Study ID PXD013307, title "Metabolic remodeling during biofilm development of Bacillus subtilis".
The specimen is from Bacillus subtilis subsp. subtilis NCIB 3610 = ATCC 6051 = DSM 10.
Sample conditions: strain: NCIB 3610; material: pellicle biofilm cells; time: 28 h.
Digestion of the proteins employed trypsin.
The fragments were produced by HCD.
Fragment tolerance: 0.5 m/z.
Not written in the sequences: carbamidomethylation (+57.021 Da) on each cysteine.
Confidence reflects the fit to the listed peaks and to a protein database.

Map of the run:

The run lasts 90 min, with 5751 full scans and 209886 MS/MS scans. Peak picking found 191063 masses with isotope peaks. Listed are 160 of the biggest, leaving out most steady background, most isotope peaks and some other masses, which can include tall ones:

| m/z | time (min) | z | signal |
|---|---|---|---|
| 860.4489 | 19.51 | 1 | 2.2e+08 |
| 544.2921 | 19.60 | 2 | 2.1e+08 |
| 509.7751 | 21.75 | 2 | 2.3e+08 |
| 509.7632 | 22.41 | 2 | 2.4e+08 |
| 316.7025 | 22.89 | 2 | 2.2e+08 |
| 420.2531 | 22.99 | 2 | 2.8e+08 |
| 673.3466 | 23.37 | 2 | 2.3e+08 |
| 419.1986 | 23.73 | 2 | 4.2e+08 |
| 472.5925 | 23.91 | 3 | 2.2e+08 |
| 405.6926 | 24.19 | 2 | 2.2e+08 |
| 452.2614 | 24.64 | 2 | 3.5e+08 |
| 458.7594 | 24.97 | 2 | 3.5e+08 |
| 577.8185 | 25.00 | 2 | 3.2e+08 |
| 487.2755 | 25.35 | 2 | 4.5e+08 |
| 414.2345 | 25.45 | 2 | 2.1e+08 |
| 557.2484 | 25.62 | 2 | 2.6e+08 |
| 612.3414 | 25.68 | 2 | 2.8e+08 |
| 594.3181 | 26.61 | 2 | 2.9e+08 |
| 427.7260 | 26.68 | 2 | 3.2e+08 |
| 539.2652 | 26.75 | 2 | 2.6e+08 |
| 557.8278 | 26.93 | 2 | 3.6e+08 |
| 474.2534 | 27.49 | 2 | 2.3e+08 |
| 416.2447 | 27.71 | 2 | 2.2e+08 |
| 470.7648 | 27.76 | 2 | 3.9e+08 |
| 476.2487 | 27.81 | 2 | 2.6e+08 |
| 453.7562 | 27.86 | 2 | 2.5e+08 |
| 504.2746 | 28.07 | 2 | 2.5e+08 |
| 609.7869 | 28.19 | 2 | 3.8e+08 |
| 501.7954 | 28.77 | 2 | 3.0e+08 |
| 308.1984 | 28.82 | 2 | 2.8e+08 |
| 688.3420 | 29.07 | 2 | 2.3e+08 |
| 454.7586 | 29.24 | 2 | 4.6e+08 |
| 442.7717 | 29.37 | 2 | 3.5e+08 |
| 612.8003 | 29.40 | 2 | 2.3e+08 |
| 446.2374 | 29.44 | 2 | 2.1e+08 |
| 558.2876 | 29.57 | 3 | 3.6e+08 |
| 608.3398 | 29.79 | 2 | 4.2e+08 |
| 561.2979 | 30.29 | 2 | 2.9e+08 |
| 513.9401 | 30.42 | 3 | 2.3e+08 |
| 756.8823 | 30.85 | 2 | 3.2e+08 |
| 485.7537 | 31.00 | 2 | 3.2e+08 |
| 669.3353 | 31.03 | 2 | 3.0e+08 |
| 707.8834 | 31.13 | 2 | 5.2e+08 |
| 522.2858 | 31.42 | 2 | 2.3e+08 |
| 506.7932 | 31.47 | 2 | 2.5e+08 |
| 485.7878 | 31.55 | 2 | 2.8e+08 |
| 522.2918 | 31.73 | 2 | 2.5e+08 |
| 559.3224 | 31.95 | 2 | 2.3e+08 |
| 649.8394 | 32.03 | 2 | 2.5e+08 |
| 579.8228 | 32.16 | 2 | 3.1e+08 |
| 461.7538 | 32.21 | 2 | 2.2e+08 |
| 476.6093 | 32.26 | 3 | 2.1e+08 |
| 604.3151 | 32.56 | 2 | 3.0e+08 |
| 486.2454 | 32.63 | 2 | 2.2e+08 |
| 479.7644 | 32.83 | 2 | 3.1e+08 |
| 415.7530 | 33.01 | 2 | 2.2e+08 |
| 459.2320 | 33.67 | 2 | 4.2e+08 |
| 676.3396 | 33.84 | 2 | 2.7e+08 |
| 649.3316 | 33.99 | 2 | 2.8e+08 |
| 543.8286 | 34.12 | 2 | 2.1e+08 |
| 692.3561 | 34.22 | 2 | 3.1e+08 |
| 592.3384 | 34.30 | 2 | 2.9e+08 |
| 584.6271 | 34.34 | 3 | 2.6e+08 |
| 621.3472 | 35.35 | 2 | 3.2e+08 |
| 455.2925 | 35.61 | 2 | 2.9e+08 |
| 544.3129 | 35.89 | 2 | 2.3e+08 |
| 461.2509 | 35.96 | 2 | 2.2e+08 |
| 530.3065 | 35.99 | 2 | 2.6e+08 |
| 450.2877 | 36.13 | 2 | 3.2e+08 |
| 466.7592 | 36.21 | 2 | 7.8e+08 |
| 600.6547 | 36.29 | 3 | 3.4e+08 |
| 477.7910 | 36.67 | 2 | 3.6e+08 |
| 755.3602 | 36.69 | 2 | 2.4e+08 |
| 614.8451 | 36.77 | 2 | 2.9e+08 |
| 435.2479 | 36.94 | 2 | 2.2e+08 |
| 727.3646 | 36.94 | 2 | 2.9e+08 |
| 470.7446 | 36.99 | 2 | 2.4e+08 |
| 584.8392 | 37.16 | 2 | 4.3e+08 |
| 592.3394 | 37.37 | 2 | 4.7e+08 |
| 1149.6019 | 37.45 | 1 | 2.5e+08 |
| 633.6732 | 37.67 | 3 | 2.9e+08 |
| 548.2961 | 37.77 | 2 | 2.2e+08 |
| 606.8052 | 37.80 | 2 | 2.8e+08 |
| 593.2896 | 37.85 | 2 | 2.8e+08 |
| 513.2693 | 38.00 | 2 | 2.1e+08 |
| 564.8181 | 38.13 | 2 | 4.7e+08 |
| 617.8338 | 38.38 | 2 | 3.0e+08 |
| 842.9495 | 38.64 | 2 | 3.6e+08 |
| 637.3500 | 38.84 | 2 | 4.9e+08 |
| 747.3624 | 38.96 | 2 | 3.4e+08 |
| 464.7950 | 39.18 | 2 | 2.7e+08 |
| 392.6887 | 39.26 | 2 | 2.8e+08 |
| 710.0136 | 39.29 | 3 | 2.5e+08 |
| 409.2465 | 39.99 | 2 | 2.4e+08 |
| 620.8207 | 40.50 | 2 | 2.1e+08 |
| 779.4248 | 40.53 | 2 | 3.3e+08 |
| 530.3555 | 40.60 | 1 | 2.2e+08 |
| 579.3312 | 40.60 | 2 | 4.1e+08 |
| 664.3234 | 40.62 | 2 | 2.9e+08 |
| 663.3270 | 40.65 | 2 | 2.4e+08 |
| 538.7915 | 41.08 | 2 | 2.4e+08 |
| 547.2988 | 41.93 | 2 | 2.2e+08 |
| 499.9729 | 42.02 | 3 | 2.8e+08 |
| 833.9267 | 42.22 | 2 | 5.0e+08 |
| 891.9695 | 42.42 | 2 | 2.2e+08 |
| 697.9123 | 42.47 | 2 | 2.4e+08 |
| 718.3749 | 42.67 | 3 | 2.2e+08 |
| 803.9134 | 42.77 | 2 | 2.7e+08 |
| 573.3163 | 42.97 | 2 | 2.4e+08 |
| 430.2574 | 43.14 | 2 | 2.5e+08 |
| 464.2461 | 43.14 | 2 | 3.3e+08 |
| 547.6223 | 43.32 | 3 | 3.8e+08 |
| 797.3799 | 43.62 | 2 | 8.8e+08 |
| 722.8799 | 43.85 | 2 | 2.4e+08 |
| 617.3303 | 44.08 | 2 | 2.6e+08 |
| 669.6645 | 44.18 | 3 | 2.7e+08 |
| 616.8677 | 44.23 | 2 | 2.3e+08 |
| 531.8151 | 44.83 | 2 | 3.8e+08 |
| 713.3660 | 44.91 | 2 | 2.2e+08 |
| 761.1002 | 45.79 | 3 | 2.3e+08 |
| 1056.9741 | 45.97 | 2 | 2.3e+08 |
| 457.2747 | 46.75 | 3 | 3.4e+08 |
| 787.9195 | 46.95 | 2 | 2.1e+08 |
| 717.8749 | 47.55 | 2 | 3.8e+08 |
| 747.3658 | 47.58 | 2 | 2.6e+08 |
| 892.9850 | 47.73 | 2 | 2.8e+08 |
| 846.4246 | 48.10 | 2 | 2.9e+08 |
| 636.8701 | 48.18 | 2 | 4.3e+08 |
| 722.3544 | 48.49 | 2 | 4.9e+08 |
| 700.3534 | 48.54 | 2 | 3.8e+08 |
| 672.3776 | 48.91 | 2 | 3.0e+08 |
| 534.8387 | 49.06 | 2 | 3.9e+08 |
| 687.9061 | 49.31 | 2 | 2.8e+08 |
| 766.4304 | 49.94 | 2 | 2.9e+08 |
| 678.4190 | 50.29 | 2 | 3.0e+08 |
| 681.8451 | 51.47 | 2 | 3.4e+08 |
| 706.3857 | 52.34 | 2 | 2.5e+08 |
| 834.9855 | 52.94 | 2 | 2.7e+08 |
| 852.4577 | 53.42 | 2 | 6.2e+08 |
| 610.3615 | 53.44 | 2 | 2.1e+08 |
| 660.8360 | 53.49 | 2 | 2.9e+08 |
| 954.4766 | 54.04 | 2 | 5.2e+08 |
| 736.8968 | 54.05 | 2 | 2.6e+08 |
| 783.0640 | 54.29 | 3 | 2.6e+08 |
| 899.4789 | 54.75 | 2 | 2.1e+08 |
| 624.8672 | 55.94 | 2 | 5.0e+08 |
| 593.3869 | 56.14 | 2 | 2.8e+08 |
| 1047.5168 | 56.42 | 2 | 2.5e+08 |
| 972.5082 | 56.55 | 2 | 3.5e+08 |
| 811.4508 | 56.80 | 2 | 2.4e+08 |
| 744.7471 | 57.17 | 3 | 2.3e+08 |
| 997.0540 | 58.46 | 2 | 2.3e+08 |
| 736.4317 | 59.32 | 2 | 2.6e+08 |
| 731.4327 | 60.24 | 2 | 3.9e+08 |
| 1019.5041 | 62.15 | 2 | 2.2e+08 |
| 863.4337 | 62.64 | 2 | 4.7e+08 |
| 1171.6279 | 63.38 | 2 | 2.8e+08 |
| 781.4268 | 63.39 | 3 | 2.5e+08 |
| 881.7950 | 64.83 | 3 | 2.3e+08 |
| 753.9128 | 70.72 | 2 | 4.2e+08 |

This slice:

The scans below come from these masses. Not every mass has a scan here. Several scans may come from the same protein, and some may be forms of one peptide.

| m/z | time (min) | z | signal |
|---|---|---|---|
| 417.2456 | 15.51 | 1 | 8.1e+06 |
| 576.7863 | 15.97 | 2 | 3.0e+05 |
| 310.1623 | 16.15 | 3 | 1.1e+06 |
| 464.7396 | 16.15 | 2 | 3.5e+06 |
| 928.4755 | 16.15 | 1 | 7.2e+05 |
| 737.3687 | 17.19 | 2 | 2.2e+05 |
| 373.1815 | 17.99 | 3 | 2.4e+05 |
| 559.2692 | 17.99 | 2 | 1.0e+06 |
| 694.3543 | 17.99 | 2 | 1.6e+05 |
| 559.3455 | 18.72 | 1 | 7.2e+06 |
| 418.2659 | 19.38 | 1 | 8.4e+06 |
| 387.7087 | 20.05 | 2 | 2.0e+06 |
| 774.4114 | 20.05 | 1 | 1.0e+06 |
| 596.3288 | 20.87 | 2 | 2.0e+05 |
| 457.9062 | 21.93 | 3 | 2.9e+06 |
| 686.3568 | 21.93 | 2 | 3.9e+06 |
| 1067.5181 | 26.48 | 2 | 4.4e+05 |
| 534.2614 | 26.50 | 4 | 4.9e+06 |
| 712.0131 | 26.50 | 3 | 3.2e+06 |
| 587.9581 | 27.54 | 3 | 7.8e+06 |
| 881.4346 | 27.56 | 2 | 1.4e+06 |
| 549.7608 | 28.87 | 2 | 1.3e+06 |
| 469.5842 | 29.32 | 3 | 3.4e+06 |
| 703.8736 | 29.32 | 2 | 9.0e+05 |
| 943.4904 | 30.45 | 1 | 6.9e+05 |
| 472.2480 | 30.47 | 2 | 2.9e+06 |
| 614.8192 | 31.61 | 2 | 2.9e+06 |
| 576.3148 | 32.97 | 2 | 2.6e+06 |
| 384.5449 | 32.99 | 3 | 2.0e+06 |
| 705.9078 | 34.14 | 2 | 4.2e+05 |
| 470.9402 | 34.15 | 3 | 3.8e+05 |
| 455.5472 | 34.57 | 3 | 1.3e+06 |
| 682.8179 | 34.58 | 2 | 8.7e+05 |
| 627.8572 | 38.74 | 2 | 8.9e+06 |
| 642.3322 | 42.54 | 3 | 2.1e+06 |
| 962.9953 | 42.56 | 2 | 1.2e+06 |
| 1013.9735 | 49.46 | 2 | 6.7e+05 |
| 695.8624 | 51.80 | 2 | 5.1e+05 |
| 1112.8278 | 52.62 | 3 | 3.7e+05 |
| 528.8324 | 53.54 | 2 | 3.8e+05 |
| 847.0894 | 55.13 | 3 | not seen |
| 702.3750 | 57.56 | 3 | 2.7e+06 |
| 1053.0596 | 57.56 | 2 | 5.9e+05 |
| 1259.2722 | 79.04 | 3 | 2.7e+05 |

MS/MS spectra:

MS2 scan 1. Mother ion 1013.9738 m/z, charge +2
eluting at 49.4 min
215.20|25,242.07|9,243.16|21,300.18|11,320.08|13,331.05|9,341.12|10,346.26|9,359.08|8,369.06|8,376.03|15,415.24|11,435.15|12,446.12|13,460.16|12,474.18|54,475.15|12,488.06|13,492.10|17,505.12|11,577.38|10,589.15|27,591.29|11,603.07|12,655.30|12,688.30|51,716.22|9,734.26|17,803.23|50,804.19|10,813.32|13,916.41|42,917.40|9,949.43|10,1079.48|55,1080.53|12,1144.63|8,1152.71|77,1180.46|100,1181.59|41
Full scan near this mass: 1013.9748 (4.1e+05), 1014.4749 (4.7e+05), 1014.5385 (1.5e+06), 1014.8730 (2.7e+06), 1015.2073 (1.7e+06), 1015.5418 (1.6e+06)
Shortlist:
#1 LEGDGFDITYLDVDQNGR, 0.99
From: Putative cysteine desulfurase IscS 1 (iscS1, O34599)
What each peak is: 215.20 -> a2, 243.16 -> b2, 300.18 -> b3, 346.26 -> y3, 415.24 -> b4, 474.18 -> y4, 475.15 -> y4 M+1, 589.15 -> y5, 591.29 -> a6, 688.30 -> y6, 716.22 -> b7-H2O, 734.26 -> b7, 803.23 -> y7, 804.19 -> y7 M+1, 916.41 -> y8, 917.40 -> y8 M+1, 1079.48 -> y9, 1080.53 -> y9 M+1, 1180.46 -> y10, 1181.59 -> y10 M+1

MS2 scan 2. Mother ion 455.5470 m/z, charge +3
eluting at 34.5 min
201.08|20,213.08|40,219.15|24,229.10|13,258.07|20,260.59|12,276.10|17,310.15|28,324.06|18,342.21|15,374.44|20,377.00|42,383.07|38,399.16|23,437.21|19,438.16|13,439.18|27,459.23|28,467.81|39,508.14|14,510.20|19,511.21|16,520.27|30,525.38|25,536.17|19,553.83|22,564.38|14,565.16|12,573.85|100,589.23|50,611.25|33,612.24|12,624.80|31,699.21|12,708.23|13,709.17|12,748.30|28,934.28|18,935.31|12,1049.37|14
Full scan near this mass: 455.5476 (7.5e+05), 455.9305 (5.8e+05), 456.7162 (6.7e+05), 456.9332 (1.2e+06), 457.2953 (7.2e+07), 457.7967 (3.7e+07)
Shortlist:
#1 AFPDWHTAYEK, 0.99
From: Putative acyl-CoA thioesterase YneP (yneP, Q45061)
What each peak is: 201.08 -> b2-H2O, 219.15 -> b2, 258.07 -> y2-H2O, 276.10 -> y2, 383.07 -> y9³⁺, 439.18 -> y3, 467.81 -> y7²⁺, 510.20 -> y4, 525.38 -> y8²⁺, 536.17 -> b9-H2O²⁺, 573.85 -> y9²⁺, 611.25 -> y5, 612.24 -> y5 M+1, 748.30 -> y6, 934.28 -> y7, 935.31 -> y7 M+1, 1049.37 -> y8

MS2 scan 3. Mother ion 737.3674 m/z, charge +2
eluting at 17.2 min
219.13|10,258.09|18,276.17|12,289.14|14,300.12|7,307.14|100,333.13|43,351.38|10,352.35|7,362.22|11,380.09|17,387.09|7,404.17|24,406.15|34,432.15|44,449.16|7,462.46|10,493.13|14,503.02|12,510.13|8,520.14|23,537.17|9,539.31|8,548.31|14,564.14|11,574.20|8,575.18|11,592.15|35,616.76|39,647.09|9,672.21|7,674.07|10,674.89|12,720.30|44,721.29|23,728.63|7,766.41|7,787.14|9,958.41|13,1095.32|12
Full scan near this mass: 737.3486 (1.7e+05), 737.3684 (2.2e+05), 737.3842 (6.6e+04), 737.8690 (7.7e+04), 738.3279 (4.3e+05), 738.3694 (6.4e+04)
Shortlist:
#1 IEHHAVLHTCEK, 0.99
From: Putative cysteine desulfurase IscS 1 (iscS1, O34599)
What each peak is: 258.09 -> y2-H2O, 276.17 -> y2, 362.22 -> b3-H2O, 380.09 -> b3, 520.14 -> y4-NH3 or b9²⁺, 537.17 -> y4, 616.76 -> y10²⁺, 674.07 -> y5, 728.63 -> precursor-H2O²⁺, 787.14 -> y6

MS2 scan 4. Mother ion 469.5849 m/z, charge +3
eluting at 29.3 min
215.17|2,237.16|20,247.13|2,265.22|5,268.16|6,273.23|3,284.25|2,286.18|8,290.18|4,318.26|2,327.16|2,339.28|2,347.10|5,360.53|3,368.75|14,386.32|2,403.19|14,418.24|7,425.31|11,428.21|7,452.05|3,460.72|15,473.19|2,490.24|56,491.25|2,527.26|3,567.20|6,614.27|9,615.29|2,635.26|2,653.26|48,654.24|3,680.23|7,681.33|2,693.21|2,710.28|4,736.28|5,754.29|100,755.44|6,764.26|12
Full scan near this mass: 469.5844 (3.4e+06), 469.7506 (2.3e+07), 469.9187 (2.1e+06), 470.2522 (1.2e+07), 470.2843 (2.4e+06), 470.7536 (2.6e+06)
Shortlist:
#1 NSHIDLLSVSGHK, 0.99
From: Putative cysteine desulfurase IscS 1 (iscS1, O34599)
What each peak is: 428.21 -> y4, 490.24 -> b9²⁺, 527.26 -> y5, 567.20 -> b5, 614.27 -> y6, 615.29 -> y6 M+1, 680.23 -> b6, 681.33 -> b6 M+1

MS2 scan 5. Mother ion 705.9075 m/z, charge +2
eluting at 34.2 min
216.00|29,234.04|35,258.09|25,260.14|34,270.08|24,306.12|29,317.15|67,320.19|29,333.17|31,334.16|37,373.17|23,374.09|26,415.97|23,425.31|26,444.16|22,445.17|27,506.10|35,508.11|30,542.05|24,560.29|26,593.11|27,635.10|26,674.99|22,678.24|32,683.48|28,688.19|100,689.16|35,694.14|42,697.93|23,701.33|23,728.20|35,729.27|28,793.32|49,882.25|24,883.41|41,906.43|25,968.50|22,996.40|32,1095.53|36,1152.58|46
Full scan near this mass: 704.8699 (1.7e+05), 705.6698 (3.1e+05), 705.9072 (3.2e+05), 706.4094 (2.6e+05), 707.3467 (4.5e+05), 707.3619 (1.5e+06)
Shortlist:
#1 RAGTENVPGIVGLK, 0.90
From: Putative cysteine desulfurase IscS 1 (iscS1, O34599)
What each peak is: 260.14 -> y2, 317.15 -> y3, 415.97 -> y4, 683.48 -> y7, 728.20 -> b7, 882.25 -> b9

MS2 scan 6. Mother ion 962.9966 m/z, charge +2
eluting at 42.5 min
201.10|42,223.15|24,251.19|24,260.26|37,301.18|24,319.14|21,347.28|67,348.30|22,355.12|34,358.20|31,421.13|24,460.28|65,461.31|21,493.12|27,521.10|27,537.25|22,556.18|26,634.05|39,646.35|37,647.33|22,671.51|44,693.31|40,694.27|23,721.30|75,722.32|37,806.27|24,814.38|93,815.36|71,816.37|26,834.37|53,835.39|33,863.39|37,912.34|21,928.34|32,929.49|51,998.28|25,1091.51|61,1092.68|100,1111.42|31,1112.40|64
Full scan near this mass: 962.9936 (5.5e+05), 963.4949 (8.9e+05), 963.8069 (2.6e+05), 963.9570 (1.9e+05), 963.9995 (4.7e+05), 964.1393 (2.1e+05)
Shortlist:
#1 TVYGYHIYNPAGELSIK, 0.99
From: Putative acyl-CoA thioesterase YneP (yneP, Q45061)
What each peak is: 201.10 -> b2, 260.26 -> y2, 347.28 -> y3, 421.13 -> b4, 460.28 -> y4, 461.31 -> y4 M+1, 537.25 -> y10-H2O²⁺, 556.18 -> a5 or b9²⁺, 646.35 -> y6, 671.51 -> y12²⁺, 693.31 -> a6, 721.30 -> b6, 722.32 -> b6 M+1, 806.27 -> a7, 814.38 -> y8, 834.37 -> b7, 835.39 -> b7 M+1, 863.39 -> y15²⁺, 912.34 -> y16²⁺, 928.34 -> y9, 1091.51 -> y10, 1111.42 -> b9

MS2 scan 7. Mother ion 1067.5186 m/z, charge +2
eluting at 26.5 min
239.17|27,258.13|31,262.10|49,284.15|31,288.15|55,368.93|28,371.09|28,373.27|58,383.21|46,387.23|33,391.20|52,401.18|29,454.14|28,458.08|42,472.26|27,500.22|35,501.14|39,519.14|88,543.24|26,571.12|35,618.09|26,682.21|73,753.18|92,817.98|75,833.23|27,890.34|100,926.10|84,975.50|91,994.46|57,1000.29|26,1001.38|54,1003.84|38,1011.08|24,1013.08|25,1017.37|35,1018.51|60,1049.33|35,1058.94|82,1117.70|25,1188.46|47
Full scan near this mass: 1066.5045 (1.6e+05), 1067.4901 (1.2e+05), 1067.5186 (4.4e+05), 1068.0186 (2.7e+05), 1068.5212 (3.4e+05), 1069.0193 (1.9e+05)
Shortlist:
#1 IAVSEACTNAVQHAYKEDK, 0.99
From: Serine-protein kinase RsbW (rsbW, P17904)
What each peak is: 262.10 -> y2, 284.15 -> b3, 371.09 -> b4, 391.20 -> y3, 472.26 -> a5, 500.22 -> b5, 519.14 -> y4, 543.24 -> a6, 571.12 -> b6, 682.21 -> y5, 753.18 -> y6, 817.98 -> y14²⁺, 890.34 -> y7, 926.10 -> y16²⁺, 975.50 -> y17²⁺, 994.46 -> b18²⁺, 1000.29 -> b10-NH3, 1011.08 -> y18²⁺, 1017.37 -> b10, 1018.51 -> y8, 1188.46 -> y10

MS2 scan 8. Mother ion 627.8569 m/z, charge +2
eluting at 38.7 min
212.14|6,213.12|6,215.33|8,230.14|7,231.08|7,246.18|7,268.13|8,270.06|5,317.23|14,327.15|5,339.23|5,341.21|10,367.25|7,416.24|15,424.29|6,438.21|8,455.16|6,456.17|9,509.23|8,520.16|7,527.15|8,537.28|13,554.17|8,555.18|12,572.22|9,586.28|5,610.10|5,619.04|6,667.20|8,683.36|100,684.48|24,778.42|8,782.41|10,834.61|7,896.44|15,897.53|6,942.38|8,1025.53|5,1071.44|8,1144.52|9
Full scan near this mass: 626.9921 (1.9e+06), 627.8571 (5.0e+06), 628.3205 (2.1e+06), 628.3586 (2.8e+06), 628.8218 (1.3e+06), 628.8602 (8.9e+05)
Compared with scan 5, this peptide measures about 156.10 Da lighter. Recurring here: scan 5's y3, y4 and y7. Shifted by that mass: that scan's b7 to 572.22 (b6 here).
Shortlist:
#1 AGTENVPGIVGLK, 0.99
From: Putative cysteine desulfurase IscS 1 (iscS1, O34599)
What each peak is: 212.14 -> b3-H2O, 230.14 -> b3, 317.23 -> y3, 341.21 -> b4-H2O, 416.24 -> y4, 455.16 -> b5-H2O, 456.17 -> b5-NH3, 554.17 -> b6-H2O, 555.18 -> b6-NH3, 572.22 -> b6, 586.28 -> y6, 683.36 -> y7, 684.48 -> y7 M+1, 782.41 -> y8, 896.44 -> y9, 897.53 -> y9 M+1, 1025.53 -> y10

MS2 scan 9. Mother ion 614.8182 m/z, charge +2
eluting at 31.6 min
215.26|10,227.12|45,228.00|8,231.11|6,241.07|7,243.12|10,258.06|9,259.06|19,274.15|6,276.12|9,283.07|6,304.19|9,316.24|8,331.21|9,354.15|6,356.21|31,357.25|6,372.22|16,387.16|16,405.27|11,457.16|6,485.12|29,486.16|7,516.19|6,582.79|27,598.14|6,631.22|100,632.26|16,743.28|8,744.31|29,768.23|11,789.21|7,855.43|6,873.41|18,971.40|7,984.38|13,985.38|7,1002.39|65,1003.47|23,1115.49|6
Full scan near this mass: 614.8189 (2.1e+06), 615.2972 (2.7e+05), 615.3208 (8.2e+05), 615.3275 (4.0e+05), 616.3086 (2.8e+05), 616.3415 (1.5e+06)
Shortlist:
#1 LIEELPEEEK, 0.99
From: Uncharacterized protein (zpaG, S5DQ09)
What each peak is: 227.12 -> b2, 258.06 -> y2-H2O, 259.06 -> y2-NH3, 276.12 -> y2, 316.24 -> y5²⁺, 356.21 -> b3, 357.25 -> b3 M+1, 387.16 -> y3-H2O, 405.27 -> y3, 457.16 -> a4, 485.12 -> b4, 486.16 -> b4 M+1, 516.19 -> y4-H2O, 631.22 -> y5, 632.26 -> y5 M+1, 744.31 -> y6, 855.43 -> y7-H2O, 873.41 -> y7, 984.38 -> y8-H2O, 1002.39 -> y8, 1003.47 -> y8 M+1, 1115.49 -> y9

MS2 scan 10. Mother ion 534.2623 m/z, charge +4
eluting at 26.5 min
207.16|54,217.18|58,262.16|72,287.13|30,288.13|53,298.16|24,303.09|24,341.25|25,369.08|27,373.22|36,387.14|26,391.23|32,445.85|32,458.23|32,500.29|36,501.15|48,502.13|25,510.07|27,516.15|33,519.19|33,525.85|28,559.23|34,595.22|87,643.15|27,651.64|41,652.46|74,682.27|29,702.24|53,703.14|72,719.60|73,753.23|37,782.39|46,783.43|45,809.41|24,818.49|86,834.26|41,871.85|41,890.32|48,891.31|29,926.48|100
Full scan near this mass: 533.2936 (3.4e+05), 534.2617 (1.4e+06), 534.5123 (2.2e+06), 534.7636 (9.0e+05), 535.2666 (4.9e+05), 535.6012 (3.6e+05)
The same neutral mass as scan 7, at another charge and at about the same time. The peaks in common include scan 7's b5, y2, y3, y4, y5, y6 and y7.
Shortlist:
#1 IAVSEACTNAVQHAYKEDK, 0.99
From: Serine-protein kinase RsbW (rsbW, P17904)
What each peak is: 262.16 -> y2, 391.23 -> y3, 445.85 -> y7²⁺, 500.29 -> b5, 510.07 -> y8²⁺, 519.19 -> y4, 559.23 -> y9²⁺ or b11²⁺, 595.22 -> y10²⁺, 643.15 -> y11-H2O²⁺ or y11-NH3²⁺, 651.64 -> y11²⁺, 682.27 -> y5, 702.24 -> y12²⁺, 753.23 -> y6, 782.39 -> y13²⁺, 890.32 -> y7, 891.31 -> y7 M+1

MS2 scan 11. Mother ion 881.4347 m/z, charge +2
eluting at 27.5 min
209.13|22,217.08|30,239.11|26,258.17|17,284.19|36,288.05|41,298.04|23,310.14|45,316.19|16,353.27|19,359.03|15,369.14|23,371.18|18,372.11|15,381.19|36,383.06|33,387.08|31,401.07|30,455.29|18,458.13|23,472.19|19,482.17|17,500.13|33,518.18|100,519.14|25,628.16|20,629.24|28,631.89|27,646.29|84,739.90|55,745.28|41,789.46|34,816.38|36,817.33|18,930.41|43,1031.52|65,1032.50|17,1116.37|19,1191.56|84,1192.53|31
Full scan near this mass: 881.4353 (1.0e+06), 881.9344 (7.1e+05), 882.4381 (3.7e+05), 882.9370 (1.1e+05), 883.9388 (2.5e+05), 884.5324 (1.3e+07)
Relative to scan 10, the neutral mass is about 372.17 Da lighter. Moved by the same mass: scan 10's y5 to 310.14 (y2 here), y6 to 381.19 (y3 here), y7 to 518.18 (y4 here).
Shortlist:
#1 IAVSEACTNAVQHAYK, 0.99
From: Serine-protein kinase RsbW (rsbW, P17904)
What each peak is: 284.19 -> b3, 310.14 -> y2, 353.27 -> b4-H2O, 371.18 -> b4, 381.19 -> y3, 472.19 -> a5, 482.17 -> b5-H2O, 500.13 -> b5 or y4-H2O, 518.18 -> y4, 519.14 -> y4 M+1, 629.24 -> y5-NH3, 631.89 -> y11²⁺, 646.29 -> y5, 739.90 -> y13²⁺, 745.28 -> y6, 789.46 -> y14²⁺, 816.38 -> y7, 817.33 -> y7 M+1, 930.41 -> y8, 1031.52 -> y9, 1032.50 -> y9 M+1, 1116.37 -> b11, 1191.56 -> y10, 1192.53 -> y10 M+1

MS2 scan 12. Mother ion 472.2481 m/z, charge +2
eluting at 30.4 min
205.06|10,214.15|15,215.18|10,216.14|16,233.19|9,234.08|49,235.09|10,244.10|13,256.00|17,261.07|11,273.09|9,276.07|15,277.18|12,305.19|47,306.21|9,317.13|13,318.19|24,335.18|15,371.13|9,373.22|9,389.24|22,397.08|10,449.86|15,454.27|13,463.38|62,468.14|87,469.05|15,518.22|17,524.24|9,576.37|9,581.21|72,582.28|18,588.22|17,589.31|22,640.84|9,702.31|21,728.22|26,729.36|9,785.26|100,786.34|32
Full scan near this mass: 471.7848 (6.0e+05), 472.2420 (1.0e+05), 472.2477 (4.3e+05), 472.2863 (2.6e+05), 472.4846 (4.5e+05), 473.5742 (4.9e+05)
Shortlist:
#1 GTGFLYASK, 0.99
From: Putative cysteine desulfurase IscS 1 (iscS1, O34599)
What each peak is: 216.14 -> b3, 234.08 -> y2, 305.19 -> y3, 463.38 -> precursor-H2O²⁺, 468.14 -> y4, 469.05 -> y4 M+1, 581.21 -> y5, 582.28 -> y5 M+1, 728.22 -> y6, 729.36 -> y6 M+1, 785.26 -> y7, 786.34 -> y7 M+1

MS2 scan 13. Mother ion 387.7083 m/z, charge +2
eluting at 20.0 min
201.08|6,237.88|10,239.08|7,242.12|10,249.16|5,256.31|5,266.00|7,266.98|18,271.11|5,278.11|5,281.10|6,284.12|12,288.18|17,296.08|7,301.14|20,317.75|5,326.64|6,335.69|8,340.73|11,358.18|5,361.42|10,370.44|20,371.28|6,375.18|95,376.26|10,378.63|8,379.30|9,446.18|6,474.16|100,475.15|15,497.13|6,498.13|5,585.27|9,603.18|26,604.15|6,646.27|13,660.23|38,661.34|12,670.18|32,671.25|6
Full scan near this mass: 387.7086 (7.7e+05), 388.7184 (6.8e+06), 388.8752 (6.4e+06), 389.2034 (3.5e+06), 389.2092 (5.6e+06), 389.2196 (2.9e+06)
Shortlist:
#1 NGEVSIR, 0.90
From: Serine-protein kinase RsbW (rsbW, P17904)
What each peak is: 237.88 -> y4²⁺, 271.11 -> y2-NH3, 284.12 -> b3-NH3, 288.18 -> y2, 301.14 -> b3, 358.18 -> y3-NH3, 375.18 -> y3, 376.26 -> y3 M+1, 378.63 -> precursor-H2O²⁺, 474.16 -> y4, 475.15 -> y4 M+1, 585.27 -> y5-H2O, 603.18 -> y5, 604.15 -> y5 M+1, 660.23 -> y6, 661.34 -> y6 M+1

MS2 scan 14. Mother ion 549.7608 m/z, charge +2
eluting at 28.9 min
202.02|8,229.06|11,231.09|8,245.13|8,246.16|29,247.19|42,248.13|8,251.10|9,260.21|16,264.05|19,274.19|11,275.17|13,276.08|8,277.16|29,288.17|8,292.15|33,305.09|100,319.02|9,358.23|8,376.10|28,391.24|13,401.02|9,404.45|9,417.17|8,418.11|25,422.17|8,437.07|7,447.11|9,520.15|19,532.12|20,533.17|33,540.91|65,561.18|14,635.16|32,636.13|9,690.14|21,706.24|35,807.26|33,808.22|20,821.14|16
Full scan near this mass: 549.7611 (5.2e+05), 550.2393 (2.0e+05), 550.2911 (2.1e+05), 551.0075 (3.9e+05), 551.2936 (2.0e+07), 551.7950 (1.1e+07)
Shortlist:
#1 QYTADEMLK, 0.99
From: Uncharacterized protein (zpaG, S5DQ09)
What each peak is: 260.21 -> y2, 264.05 -> a2, 275.17 -> b2-NH3, 292.15 -> b2, 376.10 -> b3-NH3, 391.24 -> y3, 404.45 -> y7²⁺, 447.11 -> b4-NH3, 520.15 -> y4, 540.91 -> precursor-H2O²⁺, 561.18 -> b5-H2O, 635.16 -> y5, 636.13 -> y5 M+1, 690.14 -> b6-H2O, 706.24 -> y6, 807.26 -> y7, 808.22 -> y7 M+1, 821.14 -> b7-H2O

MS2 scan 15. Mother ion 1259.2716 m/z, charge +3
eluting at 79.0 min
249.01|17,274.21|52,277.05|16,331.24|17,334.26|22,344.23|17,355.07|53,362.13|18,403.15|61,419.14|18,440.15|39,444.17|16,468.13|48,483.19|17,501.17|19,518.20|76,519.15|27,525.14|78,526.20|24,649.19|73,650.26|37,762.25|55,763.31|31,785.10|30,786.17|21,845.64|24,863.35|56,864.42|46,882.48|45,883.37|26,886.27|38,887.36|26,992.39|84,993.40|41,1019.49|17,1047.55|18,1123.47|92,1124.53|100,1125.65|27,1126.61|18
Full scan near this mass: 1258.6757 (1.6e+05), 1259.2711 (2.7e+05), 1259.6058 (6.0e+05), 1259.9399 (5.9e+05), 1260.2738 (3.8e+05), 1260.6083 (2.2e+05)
Shortlist:
#1 (pyro)-QQDLGPYTPSHTVDQLSEGGLGLYLMETLMDEVR, 0.90
From: Serine-protein kinase RsbW (rsbW, P17904)
What each peak is: 274.21 -> y2, 355.07 -> b3, 403.15 -> y3, 468.13 -> b4, 501.17 -> y4-NH3, 518.20 -> y4, 519.15 -> y4 M+1, 525.14 -> b5, 526.20 -> b5 M+1, 649.19 -> y5, 650.26 -> y5 M+1, 762.25 -> y6, 763.31 -> y6 M+1, 863.35 -> y7, 882.48 -> b16²⁺, 886.27 -> b8, 887.36 -> b8 M+1, 992.39 -> y8, 993.40 -> y8 M+1, 1047.55 -> b20²⁺, 1123.47 -> y9

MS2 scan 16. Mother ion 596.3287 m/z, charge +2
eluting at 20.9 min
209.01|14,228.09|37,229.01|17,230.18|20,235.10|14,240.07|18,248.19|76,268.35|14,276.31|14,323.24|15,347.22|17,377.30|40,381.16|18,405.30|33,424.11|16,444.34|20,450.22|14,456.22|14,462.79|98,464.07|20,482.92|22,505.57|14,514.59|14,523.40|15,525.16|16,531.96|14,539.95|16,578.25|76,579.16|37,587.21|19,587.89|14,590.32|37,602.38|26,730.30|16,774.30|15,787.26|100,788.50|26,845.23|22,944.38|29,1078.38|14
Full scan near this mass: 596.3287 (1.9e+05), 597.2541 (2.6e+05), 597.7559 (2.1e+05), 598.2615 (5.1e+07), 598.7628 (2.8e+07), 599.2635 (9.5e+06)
Shortlist:
#1 GPLHGGAPSAVTK, 0.99
From: Citrate synthase 1 (citA, P39119)
What each peak is: 230.18 -> y2-H2O, 240.07 -> a3, 248.19 -> y2, 268.35 -> b3, 347.22 -> y3, 377.30 -> a4, 405.30 -> b4, 444.34 -> b5-H2O, 462.79 -> y10²⁺, 523.40 -> b12²⁺, 587.21 -> precursor-H2O²⁺, 590.32 -> b7, 602.38 -> y6, 730.30 -> y8, 774.30 -> b9, 787.26 -> y9, 845.23 -> b10, 944.38 -> b11

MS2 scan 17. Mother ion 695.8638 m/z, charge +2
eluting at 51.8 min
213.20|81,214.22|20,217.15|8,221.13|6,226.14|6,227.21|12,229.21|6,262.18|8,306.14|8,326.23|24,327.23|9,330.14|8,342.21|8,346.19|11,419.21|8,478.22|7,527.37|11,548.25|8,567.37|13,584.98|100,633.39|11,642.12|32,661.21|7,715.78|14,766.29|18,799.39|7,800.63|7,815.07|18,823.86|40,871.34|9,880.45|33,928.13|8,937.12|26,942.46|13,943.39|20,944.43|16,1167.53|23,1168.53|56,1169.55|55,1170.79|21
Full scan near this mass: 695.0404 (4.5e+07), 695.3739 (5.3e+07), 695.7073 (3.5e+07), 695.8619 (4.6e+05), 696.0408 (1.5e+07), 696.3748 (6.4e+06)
Shortlist: not identified

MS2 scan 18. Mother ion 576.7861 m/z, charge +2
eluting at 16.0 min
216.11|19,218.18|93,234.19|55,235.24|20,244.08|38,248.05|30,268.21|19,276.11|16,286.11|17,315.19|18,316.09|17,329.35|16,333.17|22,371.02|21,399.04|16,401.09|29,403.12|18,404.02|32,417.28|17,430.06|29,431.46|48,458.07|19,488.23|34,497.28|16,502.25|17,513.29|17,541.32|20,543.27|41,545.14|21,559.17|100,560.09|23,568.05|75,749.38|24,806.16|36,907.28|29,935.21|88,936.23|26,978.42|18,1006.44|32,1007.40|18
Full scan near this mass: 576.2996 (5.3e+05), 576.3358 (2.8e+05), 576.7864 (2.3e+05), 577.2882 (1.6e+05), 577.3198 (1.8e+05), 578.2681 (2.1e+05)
Shortlist:
#1 RYESVNGEAK, 0.90
From: Uncharacterized protein (zpaG, S5DQ09)
What each peak is: 218.18 -> y2, 404.02 -> y4, 417.28 -> y8²⁺, 568.05 -> precursor-H2O²⁺, 749.38 -> b6, 806.16 -> b7, 935.21 -> b8, 936.23 -> b8 M+1, 978.42 -> y9-H2O or a9, 1006.44 -> b9, 1007.40 -> b9 M+1

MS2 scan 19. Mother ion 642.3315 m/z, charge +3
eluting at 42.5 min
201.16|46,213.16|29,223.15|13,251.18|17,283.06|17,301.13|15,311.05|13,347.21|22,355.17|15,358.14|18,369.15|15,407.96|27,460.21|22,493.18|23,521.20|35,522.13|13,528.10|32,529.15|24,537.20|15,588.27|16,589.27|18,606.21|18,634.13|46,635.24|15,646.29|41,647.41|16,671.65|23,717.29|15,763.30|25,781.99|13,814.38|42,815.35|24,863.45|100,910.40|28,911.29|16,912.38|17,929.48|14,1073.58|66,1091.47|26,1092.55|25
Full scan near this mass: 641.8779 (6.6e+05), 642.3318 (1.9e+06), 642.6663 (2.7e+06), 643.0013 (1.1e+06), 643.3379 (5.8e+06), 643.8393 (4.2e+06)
Same neutral mass as scan 6, in a different charge state and at about the same time. Shared peaks include that scan's b2, y3, y4, y6, y8, y10, y12²⁺ and y16²⁺.
Shortlist:
#1 TVYGYHIYNPAGELSIK, 0.99
From: Putative acyl-CoA thioesterase YneP (yneP, Q45061)
What each peak is: 201.16 -> b2, 347.21 -> y3, 407.96 -> y8²⁺, 460.21 -> y4, 521.20 -> y14³⁺, 537.20 -> y10-H2O²⁺, 589.27 -> y5, 646.29 -> y6, 647.41 -> y6 M+1, 671.65 -> y12²⁺, 717.29 -> y7, 814.38 -> y8, 815.35 -> y8 M+1, 910.40 -> y9-H2O, 911.29 -> y9-H2O M+1, 912.38 -> y16²⁺, 1091.47 -> y10

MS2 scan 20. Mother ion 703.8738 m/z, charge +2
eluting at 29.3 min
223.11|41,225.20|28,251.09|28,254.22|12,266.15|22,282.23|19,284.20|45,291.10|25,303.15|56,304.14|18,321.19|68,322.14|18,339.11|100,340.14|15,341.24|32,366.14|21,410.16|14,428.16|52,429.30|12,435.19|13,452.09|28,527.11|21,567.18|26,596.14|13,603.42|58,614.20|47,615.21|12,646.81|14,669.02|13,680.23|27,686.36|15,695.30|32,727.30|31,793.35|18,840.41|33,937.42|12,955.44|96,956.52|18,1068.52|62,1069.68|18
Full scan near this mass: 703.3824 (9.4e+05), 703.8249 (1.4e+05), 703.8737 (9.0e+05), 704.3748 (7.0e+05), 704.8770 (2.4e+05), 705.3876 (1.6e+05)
The same neutral mass as scan 4, at another charge and at about the same time. Recurring here: that scan's b5, b6, y4, y5 and y6.
Shortlist:
#1 NSHIDLLSVSGHK, 0.99
From: Putative cysteine desulfurase IscS 1 (iscS1, O34599)
What each peak is: 266.15 -> y2-H2O, 284.20 -> y2, 339.11 -> b3, 341.24 -> y3, 410.16 -> y4-H2O, 428.16 -> y4, 429.30 -> y4 M+1, 435.19 -> b4-NH3, 452.09 -> b4, 527.11 -> y5, 567.18 -> b5, 596.14 -> y6-H2O, 603.42 -> y11²⁺, 614.20 -> y6, 615.21 -> y6 M+1, 646.81 -> y12²⁺, 680.23 -> b6, 727.30 -> y7, 793.35 -> b7, 840.41 -> y8, 937.42 -> y9-H2O, 955.44 -> y9, 956.52 -> y9 M+1, 1068.52 -> y10, 1069.68 -> y10 M+1

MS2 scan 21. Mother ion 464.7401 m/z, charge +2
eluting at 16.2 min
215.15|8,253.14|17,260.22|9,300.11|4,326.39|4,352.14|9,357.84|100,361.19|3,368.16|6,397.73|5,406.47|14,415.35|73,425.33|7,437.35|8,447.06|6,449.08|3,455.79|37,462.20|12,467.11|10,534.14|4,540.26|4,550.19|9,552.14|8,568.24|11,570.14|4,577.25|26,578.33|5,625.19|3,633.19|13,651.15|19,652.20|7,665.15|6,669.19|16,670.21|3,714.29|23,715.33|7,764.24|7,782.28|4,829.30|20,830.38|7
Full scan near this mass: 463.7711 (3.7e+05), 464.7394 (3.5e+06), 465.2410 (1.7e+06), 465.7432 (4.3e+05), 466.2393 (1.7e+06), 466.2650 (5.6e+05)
Shortlist:
#1 VDHDTTIK, 0.99
From: Serine-protein kinase RsbW (rsbW, P17904)
What each peak is: 215.15 -> b2, 260.22 -> y2, 352.14 -> b3, 357.84 -> y6²⁺, 361.19 -> y3, 415.35 -> y7²⁺, 449.08 -> b4-H2O, 455.79 -> precursor-H2O²⁺, 462.20 -> y4, 467.11 -> b4, 540.26 -> a5, 550.19 -> b5-H2O, 568.24 -> b5, 577.25 -> y5, 578.33 -> y5 M+1, 651.15 -> b6-H2O, 669.19 -> b6, 670.21 -> b6 M+1, 714.29 -> y6, 715.33 -> y6 M+1, 764.24 -> b7-H2O, 782.28 -> b7, 829.30 -> y7, 830.38 -> y7 M+1

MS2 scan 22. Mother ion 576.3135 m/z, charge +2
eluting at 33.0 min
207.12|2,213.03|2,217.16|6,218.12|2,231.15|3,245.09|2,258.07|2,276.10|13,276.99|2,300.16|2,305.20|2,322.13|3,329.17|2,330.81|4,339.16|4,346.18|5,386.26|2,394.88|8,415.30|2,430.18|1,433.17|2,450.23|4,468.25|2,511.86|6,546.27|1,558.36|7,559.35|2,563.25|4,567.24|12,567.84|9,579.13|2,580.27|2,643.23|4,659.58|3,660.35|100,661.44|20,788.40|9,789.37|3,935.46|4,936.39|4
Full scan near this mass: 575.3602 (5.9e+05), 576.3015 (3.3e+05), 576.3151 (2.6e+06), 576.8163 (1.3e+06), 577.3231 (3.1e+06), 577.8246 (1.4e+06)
Shortlist:
#1 ESFKPIQFR, 0.99
From: Putative acyl-CoA thioesterase YneP (yneP, Q45061)
What each peak is: 217.16 -> b2, 322.13 -> y2, 330.81 -> y5²⁺, 346.18 -> b3-H2O, 394.88 -> y6²⁺, 433.17 -> y3-NH3, 450.23 -> y3, 511.86 -> y8²⁺, 563.25 -> y4, 567.24 -> precursor-H2O²⁺, 643.23 -> y5-NH3, 660.35 -> y5, 661.44 -> y5 M+1, 788.40 -> y6, 789.37 -> y6 M+1, 935.46 -> y7

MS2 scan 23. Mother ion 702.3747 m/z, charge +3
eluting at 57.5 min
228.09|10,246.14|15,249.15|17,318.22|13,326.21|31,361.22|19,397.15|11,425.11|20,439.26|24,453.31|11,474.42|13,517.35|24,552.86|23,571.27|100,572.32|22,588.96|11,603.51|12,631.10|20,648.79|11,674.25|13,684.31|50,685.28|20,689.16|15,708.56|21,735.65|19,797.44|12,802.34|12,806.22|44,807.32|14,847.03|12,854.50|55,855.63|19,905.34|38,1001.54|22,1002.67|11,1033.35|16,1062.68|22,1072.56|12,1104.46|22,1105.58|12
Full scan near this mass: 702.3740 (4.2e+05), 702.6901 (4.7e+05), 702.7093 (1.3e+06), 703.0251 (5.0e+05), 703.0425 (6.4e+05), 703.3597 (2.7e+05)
Shortlist:
#1 AYFHTDAVQAFGLLPIDVK, 0.99
From: Putative cysteine desulfurase IscS 1 (iscS1, O34599)
What each peak is: 228.09 -> y2-H2O, 246.14 -> y2, 361.22 -> y3, 453.31 -> b8²⁺, 517.35 -> b9²⁺, 552.86 -> b10²⁺, 571.27 -> y5, 572.32 -> y5 M+1, 684.31 -> y6, 685.28 -> y6 M+1, 797.44 -> y7, 806.22 -> b7, 807.32 -> b7 M+1, 854.50 -> y8, 855.63 -> y8 M+1, 905.34 -> b8, 1001.54 -> y9, 1002.67 -> y9 M+1, 1033.35 -> b9, 1072.56 -> y10, 1104.46 -> b10, 1105.58 -> b10 M+1

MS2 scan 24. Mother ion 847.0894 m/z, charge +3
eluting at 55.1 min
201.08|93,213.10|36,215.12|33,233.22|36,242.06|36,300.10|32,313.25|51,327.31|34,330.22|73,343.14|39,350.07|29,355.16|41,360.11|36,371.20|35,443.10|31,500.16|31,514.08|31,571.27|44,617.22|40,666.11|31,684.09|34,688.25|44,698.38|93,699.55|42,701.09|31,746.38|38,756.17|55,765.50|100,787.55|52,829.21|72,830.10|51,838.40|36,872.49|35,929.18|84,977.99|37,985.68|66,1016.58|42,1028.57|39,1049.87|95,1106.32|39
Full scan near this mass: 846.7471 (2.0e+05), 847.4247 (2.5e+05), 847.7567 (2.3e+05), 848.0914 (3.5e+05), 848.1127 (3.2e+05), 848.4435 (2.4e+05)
Shortlist: no confident match

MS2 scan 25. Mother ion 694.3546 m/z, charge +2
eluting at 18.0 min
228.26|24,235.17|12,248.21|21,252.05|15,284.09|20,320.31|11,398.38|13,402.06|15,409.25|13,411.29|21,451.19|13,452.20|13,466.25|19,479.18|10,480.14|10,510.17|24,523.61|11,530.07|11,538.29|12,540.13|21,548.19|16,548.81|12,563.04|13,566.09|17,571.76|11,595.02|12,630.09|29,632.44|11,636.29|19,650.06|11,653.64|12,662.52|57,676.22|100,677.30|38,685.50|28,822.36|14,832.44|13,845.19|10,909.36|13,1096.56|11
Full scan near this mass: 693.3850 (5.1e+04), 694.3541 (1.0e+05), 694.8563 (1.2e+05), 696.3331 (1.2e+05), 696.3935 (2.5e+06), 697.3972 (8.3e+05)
Shortlist:
#1 VQNHSGVTVAM(ox)TK, 0.99
From: Serine-protein kinase RsbW (rsbW, P17904)
What each peak is: 228.26 -> b2, 248.21 -> y2, 451.19 -> a4, 466.25 -> y4, 479.18 -> b4, 538.29 -> a5, 548.19 -> b5-H2O or y5-NH3, 566.09 -> b5, 685.50 -> precursor-H2O²⁺, 822.36 -> y8, 909.36 -> y9

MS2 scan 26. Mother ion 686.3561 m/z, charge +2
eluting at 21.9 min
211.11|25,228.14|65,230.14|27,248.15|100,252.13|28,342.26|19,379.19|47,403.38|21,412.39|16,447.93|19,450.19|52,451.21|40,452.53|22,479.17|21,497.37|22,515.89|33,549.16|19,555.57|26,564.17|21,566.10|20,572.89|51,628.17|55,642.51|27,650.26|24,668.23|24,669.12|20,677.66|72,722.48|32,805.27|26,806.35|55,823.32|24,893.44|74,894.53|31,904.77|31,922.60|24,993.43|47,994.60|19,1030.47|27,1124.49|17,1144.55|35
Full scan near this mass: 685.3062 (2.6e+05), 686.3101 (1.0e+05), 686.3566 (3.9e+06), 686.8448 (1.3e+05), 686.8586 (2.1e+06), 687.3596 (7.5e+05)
Relative to scan 25, this peptide measures about 16.00 Da lighter. Recurring here: that scan's b2, b4, b5 and y2. Shifted by that mass: that scan's y4 to 450.19, y8 to 806.35, y9 to 893.44.
Shortlist:
#1 VQNHSGVTVAMTK, 0.99
From: Serine-protein kinase RsbW (rsbW, P17904)
What each peak is: 211.11 -> b2-NH3, 228.14 -> b2, 230.14 -> y2-H2O, 248.15 -> y2, 342.26 -> b3, 379.19 -> y3, 412.39 -> b8²⁺, 450.19 -> y4, 479.17 -> b4, 497.37 -> b10²⁺, 515.89 -> y10²⁺, 549.16 -> b5-NH3 or y5, 566.10 -> b5, 572.89 -> y11²⁺, 650.26 -> y6, 677.66 -> precursor-H2O²⁺, 722.48 -> b7, 805.27 -> b8-H2O, 806.35 -> y8, 823.32 -> b8, 893.44 -> y9, 894.53 -> y9 M+1, 993.43 -> b10, 994.60 -> b10 M+1, 1030.47 -> y10, 1124.49 -> b11, 1144.55 -> y11

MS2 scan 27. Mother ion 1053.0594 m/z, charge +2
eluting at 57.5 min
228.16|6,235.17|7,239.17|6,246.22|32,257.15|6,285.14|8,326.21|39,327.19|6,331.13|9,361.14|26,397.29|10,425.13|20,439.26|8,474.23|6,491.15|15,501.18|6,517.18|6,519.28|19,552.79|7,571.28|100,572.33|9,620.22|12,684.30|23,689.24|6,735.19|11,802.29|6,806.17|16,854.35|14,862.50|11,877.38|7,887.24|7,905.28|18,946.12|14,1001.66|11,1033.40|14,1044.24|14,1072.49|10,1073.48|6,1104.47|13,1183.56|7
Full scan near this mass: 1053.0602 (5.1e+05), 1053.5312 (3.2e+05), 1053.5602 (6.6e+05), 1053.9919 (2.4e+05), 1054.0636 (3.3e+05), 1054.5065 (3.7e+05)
The same neutral mass as scan 23, at another charge and at about the same time. Shared peaks include scan 23's b10²⁺, y2, y3, y5, y6, y8, y9 and y10.
Shortlist:
#1 AYFHTDAVQAFGLLPIDVK, 0.99
From: Putative cysteine desulfurase IscS 1 (iscS1, O34599)
What each peak is: 228.16 -> y2-H2O, 235.17 -> b2, 246.22 -> y2, 361.14 -> y3, 474.23 -> y4, 491.15 -> a4, 501.18 -> b4-H2O, 517.18 -> b9²⁺, 519.28 -> b4, 552.79 -> b10²⁺, 571.28 -> y5, 572.33 -> y5 M+1, 620.22 -> b5, 684.30 -> y6, 735.19 -> b6, 806.17 -> b7, 854.35 -> y8, 862.50 -> y16²⁺, 877.38 -> a8, 887.24 -> b8-H2O, 905.28 -> b8, 1001.66 -> y9, 1033.40 -> b9, 1044.24 -> precursor-H2O²⁺, 1072.49 -> y10, 1073.48 -> y10 M+1, 1104.47 -> b10, 1183.56 -> y11-NH3

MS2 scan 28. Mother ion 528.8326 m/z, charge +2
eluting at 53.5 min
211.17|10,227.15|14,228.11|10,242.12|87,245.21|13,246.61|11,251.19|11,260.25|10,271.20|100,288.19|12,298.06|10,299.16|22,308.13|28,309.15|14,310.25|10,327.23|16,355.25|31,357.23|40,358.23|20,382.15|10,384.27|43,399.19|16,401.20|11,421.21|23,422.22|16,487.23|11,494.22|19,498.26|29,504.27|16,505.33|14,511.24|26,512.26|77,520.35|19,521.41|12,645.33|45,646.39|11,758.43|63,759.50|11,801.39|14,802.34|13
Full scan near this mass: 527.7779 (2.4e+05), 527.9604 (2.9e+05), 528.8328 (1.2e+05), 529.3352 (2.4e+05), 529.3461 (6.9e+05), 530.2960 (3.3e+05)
Shortlist:
#1 AGGIIFPIIR, 0.99
From: Putative malate transporter YflS (yflS, O34726)
What each peak is: 271.20 -> a4 or y2-NH3, 288.19 -> y2, 299.16 -> b4, 401.20 -> y3, 498.26 -> y4, 645.33 -> y5, 646.39 -> y5 M+1, 758.43 -> y6, 759.50 -> y6 M+1

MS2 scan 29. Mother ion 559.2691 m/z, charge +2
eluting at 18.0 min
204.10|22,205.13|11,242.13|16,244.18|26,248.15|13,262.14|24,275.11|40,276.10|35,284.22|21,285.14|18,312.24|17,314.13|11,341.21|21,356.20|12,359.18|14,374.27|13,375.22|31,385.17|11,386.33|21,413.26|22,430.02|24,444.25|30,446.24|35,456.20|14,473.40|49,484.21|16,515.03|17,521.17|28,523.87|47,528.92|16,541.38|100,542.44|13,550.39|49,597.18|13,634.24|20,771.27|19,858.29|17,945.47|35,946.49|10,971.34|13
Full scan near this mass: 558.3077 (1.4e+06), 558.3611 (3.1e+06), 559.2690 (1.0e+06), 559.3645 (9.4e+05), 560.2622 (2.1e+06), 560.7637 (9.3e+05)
Shortlist:
#1 ATSSHICVDK, 0.99
From: Putative acyl-CoA thioesterase YneP (yneP, Q45061)
What each peak is: 242.13 -> b3-H2O, 262.14 -> y2, 386.33 -> y6²⁺, 473.40 -> y8²⁺, 484.21 -> b5, 521.17 -> y4, 523.87 -> y9²⁺, 550.39 -> precursor-H2O²⁺, 597.18 -> b6, 634.24 -> y5, 771.27 -> y6, 858.29 -> y7, 945.47 -> y8, 946.49 -> y8 M+1, 971.34 -> b9

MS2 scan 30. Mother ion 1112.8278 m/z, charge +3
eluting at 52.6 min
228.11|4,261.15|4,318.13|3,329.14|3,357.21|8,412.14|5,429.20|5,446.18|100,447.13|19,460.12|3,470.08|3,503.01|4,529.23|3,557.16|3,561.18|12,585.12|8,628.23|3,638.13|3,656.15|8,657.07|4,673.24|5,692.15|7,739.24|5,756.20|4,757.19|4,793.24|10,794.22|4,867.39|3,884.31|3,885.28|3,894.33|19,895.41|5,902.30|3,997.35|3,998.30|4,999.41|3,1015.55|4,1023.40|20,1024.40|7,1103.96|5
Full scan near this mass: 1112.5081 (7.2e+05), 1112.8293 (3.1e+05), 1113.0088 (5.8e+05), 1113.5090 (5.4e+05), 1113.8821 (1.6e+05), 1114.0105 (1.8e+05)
Shortlist: none found

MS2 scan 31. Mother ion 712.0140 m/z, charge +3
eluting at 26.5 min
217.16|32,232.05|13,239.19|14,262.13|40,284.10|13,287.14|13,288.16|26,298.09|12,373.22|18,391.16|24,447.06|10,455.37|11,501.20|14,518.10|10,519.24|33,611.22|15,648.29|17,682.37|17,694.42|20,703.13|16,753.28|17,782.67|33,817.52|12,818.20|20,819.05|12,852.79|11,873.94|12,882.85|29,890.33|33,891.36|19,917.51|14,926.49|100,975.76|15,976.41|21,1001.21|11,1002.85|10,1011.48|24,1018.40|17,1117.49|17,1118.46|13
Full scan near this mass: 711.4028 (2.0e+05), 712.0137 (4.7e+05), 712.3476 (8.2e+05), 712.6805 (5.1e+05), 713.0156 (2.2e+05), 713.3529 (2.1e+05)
The same neutral mass as scan 10, in a different charge state and at about the same time. Shared peaks include scan 10's y2, y3, y4, y5, y6, y7 and y13²⁺.
Shortlist:
#1 IAVSEACTNAVQHAYKEDK, 0.99
From: Serine-protein kinase RsbW (rsbW, P17904)
What each peak is: 262.13 -> y2, 284.10 -> b3, 391.16 -> y3, 501.20 -> y4-H2O, 519.24 -> y4, 682.37 -> y5, 753.28 -> y6, 782.67 -> y13²⁺, 818.20 -> y14²⁺, 882.85 -> y15²⁺, 890.33 -> y7, 891.36 -> y7 M+1, 975.76 -> y17²⁺, 1018.40 -> y8, 1117.49 -> y9, 1118.46 -> y9 M+1

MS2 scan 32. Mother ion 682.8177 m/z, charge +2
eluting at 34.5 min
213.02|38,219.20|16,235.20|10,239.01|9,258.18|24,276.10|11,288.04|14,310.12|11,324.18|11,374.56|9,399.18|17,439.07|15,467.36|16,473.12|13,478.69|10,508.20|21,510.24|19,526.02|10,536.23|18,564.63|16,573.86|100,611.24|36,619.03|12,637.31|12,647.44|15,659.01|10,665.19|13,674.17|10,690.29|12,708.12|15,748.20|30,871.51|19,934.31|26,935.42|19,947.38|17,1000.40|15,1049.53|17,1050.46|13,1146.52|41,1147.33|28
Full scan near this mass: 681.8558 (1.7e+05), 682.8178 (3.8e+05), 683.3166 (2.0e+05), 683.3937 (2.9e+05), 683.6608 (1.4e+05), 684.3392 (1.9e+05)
Same neutral mass as scan 2, at another charge and at about the same time. The peaks in common include that scan's y2, y3, y4, y5, y6, y7, y8 and y9²⁺.
Shortlist:
#1 AFPDWHTAYEK, 0.99
From: Putative acyl-CoA thioesterase YneP (yneP, Q45061)
What each peak is: 219.20 -> b2, 258.18 -> y2-H2O, 276.10 -> y2, 288.04 -> a3, 374.56 -> y6²⁺, 439.07 -> y3, 510.24 -> y4, 573.86 -> y9²⁺, 611.24 -> y5, 647.44 -> y10²⁺, 748.20 -> y6, 934.31 -> y7, 935.42 -> y7 M+1, 1049.53 -> y8, 1050.46 -> y8 M+1, 1146.52 -> y9, 1147.33 -> y9 M+1

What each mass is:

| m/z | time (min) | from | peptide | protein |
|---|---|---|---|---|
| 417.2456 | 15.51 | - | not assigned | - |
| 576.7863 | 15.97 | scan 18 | RYESVNGEAK | zpaG |
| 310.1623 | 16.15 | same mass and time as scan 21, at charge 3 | VDHDTTIK | rsbW |
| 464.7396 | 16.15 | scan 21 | VDHDTTIK | rsbW |
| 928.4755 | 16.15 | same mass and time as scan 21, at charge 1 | VDHDTTIK | rsbW |
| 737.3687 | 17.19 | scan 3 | IEHHAVLHTCEK | iscS1 |
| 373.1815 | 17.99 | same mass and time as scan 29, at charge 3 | ATSSHICVDK | yneP |
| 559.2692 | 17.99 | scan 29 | ATSSHICVDK | yneP |
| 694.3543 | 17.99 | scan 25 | VQNHSGVTVAM(ox)TK | rsbW |
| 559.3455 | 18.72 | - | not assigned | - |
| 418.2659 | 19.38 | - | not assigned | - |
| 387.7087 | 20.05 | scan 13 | NGEVSIR | rsbW |
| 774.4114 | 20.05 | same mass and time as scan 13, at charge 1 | NGEVSIR | rsbW |
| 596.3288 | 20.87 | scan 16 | GPLHGGAPSAVTK | citA |
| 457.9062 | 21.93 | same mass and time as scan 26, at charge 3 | VQNHSGVTVAMTK | rsbW |
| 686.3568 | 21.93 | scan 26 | VQNHSGVTVAMTK | rsbW |
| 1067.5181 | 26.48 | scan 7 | IAVSEACTNAVQHAYKEDK | rsbW |
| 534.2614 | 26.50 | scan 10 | IAVSEACTNAVQHAYKEDK | rsbW |
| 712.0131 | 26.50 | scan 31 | IAVSEACTNAVQHAYKEDK | rsbW |
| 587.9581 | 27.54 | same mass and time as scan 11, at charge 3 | IAVSEACTNAVQHAYK | rsbW |
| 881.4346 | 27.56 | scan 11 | IAVSEACTNAVQHAYK | rsbW |
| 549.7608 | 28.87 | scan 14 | QYTADEMLK | zpaG |
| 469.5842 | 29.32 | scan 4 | NSHIDLLSVSGHK | iscS1 |
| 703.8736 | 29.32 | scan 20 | NSHIDLLSVSGHK | iscS1 |
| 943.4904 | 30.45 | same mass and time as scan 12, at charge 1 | GTGFLYASK | iscS1 |
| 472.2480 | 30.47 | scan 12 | GTGFLYASK | iscS1 |
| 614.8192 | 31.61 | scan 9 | LIEELPEEEK | zpaG |
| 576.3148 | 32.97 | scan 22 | ESFKPIQFR | yneP |
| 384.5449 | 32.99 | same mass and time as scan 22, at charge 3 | ESFKPIQFR | yneP |
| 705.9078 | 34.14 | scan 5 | RAGTENVPGIVGLK | iscS1 |
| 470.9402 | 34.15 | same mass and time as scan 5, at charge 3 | RAGTENVPGIVGLK | iscS1 |
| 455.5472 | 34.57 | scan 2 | AFPDWHTAYEK | yneP |
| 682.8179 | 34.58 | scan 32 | AFPDWHTAYEK | yneP |
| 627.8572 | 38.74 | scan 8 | AGTENVPGIVGLK | iscS1 |
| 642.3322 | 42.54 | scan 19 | TVYGYHIYNPAGELSIK | yneP |
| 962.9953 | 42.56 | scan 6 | TVYGYHIYNPAGELSIK | yneP |
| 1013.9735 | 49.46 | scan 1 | LEGDGFDITYLDVDQNGR | iscS1 |
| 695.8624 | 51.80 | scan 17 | not assigned | - |
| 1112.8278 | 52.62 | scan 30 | not assigned | - |
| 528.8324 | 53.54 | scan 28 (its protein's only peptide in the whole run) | AGGIIFPIIR | yflS (rests on one peptide) |
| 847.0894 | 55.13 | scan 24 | not assigned | - |
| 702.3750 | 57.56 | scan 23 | AYFHTDAVQAFGLLPIDVK | iscS1 |
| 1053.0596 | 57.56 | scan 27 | AYFHTDAVQAFGLLPIDVK | iscS1 |
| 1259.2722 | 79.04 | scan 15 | (pyro)-QQDLGPYTPSHTVDQLSEGGLGLYLMETLMDEVR | rsbW |

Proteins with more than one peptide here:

- Scans 1, 3, 4, 5, 8, 12, 20, 23 and 27: 7 peptides of Putative cysteine desulfurase IscS 1 (iscS1, O34599). These scans cover residues 98-127, 171-202, 208-216 and 234-247 of its 379 residues.
- Scans 2, 6, 19, 22, 29 and 32: 4 peptides of Putative acyl-CoA thioesterase YneP (yneP, Q45061). These scans cover residues 88-123 and 125-135 of its 138 residues.
- Scans 7, 10, 11, 13, 15, 21, 25, 26 and 31: 6 peptides of Serine-protein kinase RsbW (rsbW, P17904). These scans cover residues 45-70, 95-141 and 148-155 of its 160 residues.
- Scans 9, 14 and 18: 3 peptides of Uncharacterized protein (zpaG, S5DQ09). These scans cover residues 45-63 and 82-91 of its 91 residues.